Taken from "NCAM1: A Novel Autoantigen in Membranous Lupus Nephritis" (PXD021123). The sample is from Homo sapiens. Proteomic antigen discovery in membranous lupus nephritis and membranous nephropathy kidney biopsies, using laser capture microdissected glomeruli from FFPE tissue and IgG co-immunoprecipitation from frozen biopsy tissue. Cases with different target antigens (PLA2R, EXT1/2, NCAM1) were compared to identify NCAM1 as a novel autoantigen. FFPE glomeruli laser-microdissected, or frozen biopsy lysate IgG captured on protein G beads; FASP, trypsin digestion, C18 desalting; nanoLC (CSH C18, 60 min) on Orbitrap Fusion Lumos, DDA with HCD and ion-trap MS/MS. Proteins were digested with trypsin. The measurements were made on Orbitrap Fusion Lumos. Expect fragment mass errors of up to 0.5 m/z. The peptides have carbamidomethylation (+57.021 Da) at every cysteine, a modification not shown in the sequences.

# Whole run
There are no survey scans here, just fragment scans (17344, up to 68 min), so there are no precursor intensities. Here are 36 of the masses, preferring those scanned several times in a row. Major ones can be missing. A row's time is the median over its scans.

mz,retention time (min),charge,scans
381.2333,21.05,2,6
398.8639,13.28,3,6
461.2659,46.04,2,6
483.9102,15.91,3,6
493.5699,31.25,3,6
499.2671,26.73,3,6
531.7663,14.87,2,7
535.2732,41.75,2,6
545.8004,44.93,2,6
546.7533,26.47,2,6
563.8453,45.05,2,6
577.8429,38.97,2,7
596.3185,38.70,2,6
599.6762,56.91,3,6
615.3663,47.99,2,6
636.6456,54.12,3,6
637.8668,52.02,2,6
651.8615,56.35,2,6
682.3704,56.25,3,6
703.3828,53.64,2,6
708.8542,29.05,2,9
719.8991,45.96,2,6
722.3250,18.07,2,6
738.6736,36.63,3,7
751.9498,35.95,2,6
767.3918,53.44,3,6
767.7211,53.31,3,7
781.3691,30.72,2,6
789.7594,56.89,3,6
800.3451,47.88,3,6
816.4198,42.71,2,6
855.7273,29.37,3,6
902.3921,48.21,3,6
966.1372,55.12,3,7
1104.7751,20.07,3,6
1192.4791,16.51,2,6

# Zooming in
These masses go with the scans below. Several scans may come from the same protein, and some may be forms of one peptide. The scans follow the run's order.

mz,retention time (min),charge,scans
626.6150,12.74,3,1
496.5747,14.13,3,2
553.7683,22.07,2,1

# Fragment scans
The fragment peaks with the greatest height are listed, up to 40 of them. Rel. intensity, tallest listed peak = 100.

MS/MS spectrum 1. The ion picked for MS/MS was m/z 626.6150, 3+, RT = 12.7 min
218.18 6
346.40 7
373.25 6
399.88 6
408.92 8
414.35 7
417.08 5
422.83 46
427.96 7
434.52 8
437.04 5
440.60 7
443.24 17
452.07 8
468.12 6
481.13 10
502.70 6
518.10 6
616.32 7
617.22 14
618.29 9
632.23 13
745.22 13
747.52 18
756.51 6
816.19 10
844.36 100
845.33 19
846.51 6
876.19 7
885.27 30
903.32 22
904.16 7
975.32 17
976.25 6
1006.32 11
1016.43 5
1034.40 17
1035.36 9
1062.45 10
Ion assignments:
m/z 417.08: y4
m/z 632.23: y6 +NT
m/z 844.36: y8 +PD
m/z 422.83: y8^2
m/z 975.32: y9 +M
m/z 1062.45: y10 +S
m/z 617.22: b5
m/z 745.22: b6 +Q
m/z 816.19: b7 +A
m/z 903.32: b8 +S
m/z 452.07: b8^2
m/z 1034.40: b9 +M
m/z 885.27: b8-H2O
m/z 443.24: b8-H2O^2
m/z 1016.43: b9-H2O
m/z 845.33: y8 M+1
m/z 904.16: b8 M+1
m/z 976.25: y9 M+1
m/z 1035.36: b9 M+1
Sequence: ERN[Deamidated]TDQASMPDNTAAQK
Estimated probability: 0.80
Other contenders: ERNTDQ[Deamidated]ASMPDNTAAQK (prob. 0.15)
The fragments leave the site open.

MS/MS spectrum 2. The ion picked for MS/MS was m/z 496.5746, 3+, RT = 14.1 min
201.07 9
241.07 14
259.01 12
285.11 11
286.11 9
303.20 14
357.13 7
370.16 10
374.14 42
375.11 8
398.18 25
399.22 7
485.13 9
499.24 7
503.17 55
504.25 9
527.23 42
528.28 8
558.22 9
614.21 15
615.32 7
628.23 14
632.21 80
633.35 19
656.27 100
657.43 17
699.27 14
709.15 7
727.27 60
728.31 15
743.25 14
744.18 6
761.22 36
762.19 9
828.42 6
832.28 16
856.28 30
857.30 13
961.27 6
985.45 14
Ion assignments:
m/z 303.20: y2 +QR
m/z 374.14: y3 +A
m/z 503.17: y4 +E
m/z 632.21: y5 +E
m/z 761.22: y6 +E
m/z 832.28: y7 +A
m/z 961.27: y8 +E
m/z 285.11: b2 +RQ
m/z 398.18: b3 +L
m/z 527.23: b4 +E
m/z 656.27: b5 +E
m/z 727.27: b6 +A
m/z 856.28: b7 +E
m/z 985.45: b8 +E
m/z 558.22: b9^2 +E
m/z 357.13: y3-NH3
m/z 485.13: y4-H2O
m/z 614.21: y5-H2O
m/z 743.25: y6-H2O
m/z 370.16: a3
m/z 499.24: a4
m/z 628.23: a5
m/z 375.11: y3 M+1
m/z 399.22: b3 M+1
m/z 504.25: y4 M+1
m/z 528.28: b4 M+1
m/z 615.32: y5-H2O M+1
m/z 633.35: y5 M+1
m/z 728.31: b6 M+1
m/z 744.18: y6-H2O M+1
m/z 762.19: y6 M+1
m/z 857.30: b7 M+1
Sequence: RQLEEAEEEAQR
Estimated probability: 0.99

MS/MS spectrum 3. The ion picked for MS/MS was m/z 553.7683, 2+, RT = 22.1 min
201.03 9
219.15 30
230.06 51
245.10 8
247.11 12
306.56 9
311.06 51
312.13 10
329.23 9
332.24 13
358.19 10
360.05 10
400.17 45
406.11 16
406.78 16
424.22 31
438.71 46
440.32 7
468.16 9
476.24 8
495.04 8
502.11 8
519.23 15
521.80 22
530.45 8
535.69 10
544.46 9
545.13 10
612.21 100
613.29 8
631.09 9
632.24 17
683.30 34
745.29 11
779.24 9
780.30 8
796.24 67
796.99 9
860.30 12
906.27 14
Ion assignments:
m/z 329.23: y3 +PGR
m/z 400.17: y4 +A
m/z 612.21: y6 +PD
m/z 306.56: y6^2
m/z 683.30: y7 +A
m/z 796.24: y8 +L
m/z 311.06: b2 +YM[Oxidation]
m/z 424.22: b3 +L
m/z 495.04: b4 +A
m/z 406.11: b3-H2O
m/z 613.29: y6 M+1
Sequence: YM[Oxidation]LAPDAPGR
Estimated probability: 0.99

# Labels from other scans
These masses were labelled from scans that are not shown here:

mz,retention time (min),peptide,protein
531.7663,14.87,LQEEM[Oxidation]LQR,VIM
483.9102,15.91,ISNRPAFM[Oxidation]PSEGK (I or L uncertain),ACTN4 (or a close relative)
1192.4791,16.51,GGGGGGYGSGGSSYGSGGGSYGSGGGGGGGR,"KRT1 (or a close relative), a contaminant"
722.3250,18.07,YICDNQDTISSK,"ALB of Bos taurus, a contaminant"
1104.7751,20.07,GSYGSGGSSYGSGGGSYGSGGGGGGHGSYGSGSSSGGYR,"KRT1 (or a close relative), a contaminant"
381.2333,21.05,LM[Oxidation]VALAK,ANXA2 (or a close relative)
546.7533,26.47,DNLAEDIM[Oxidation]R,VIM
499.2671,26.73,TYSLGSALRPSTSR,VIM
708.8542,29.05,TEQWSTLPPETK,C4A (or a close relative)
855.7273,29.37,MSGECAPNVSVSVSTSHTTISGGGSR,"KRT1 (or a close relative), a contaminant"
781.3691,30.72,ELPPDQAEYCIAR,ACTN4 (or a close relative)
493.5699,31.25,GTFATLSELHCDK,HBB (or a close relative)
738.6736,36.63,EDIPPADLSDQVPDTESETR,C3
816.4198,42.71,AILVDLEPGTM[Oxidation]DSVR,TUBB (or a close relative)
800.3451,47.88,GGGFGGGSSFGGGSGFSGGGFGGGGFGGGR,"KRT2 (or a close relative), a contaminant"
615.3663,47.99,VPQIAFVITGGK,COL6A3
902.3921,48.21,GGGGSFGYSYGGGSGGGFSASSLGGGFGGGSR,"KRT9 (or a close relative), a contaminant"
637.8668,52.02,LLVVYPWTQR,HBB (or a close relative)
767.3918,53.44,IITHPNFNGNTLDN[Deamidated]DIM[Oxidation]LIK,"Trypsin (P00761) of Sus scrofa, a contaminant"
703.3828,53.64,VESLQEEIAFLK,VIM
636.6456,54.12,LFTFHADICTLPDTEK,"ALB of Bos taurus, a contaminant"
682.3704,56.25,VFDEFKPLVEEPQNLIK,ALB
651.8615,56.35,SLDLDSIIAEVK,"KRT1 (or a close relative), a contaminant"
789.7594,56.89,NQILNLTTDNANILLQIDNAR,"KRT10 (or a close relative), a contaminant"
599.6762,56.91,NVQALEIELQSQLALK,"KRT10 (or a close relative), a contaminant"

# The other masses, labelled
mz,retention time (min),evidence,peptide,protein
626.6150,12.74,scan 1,ERN[Deamidated]TDQASMPDNTAAQK (site uncertain),MYH9 (or a close relative)
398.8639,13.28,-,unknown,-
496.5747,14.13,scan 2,RQLEEAEEEAQR,MYH9
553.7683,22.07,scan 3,YM[Oxidation]LAPDAPGR,COL7A1
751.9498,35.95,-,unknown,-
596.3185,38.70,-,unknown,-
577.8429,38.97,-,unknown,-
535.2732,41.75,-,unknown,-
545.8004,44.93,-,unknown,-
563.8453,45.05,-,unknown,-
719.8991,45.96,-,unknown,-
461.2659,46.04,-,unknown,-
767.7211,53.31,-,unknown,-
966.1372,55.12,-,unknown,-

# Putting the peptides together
- Scans 1 and 2: 2 peptides of Myosin-9 (MYH9, P35579). These scans cover residues 357-373 and 1877-1888 of its 1960 residues. 1 of the peptides could also come from a close relative.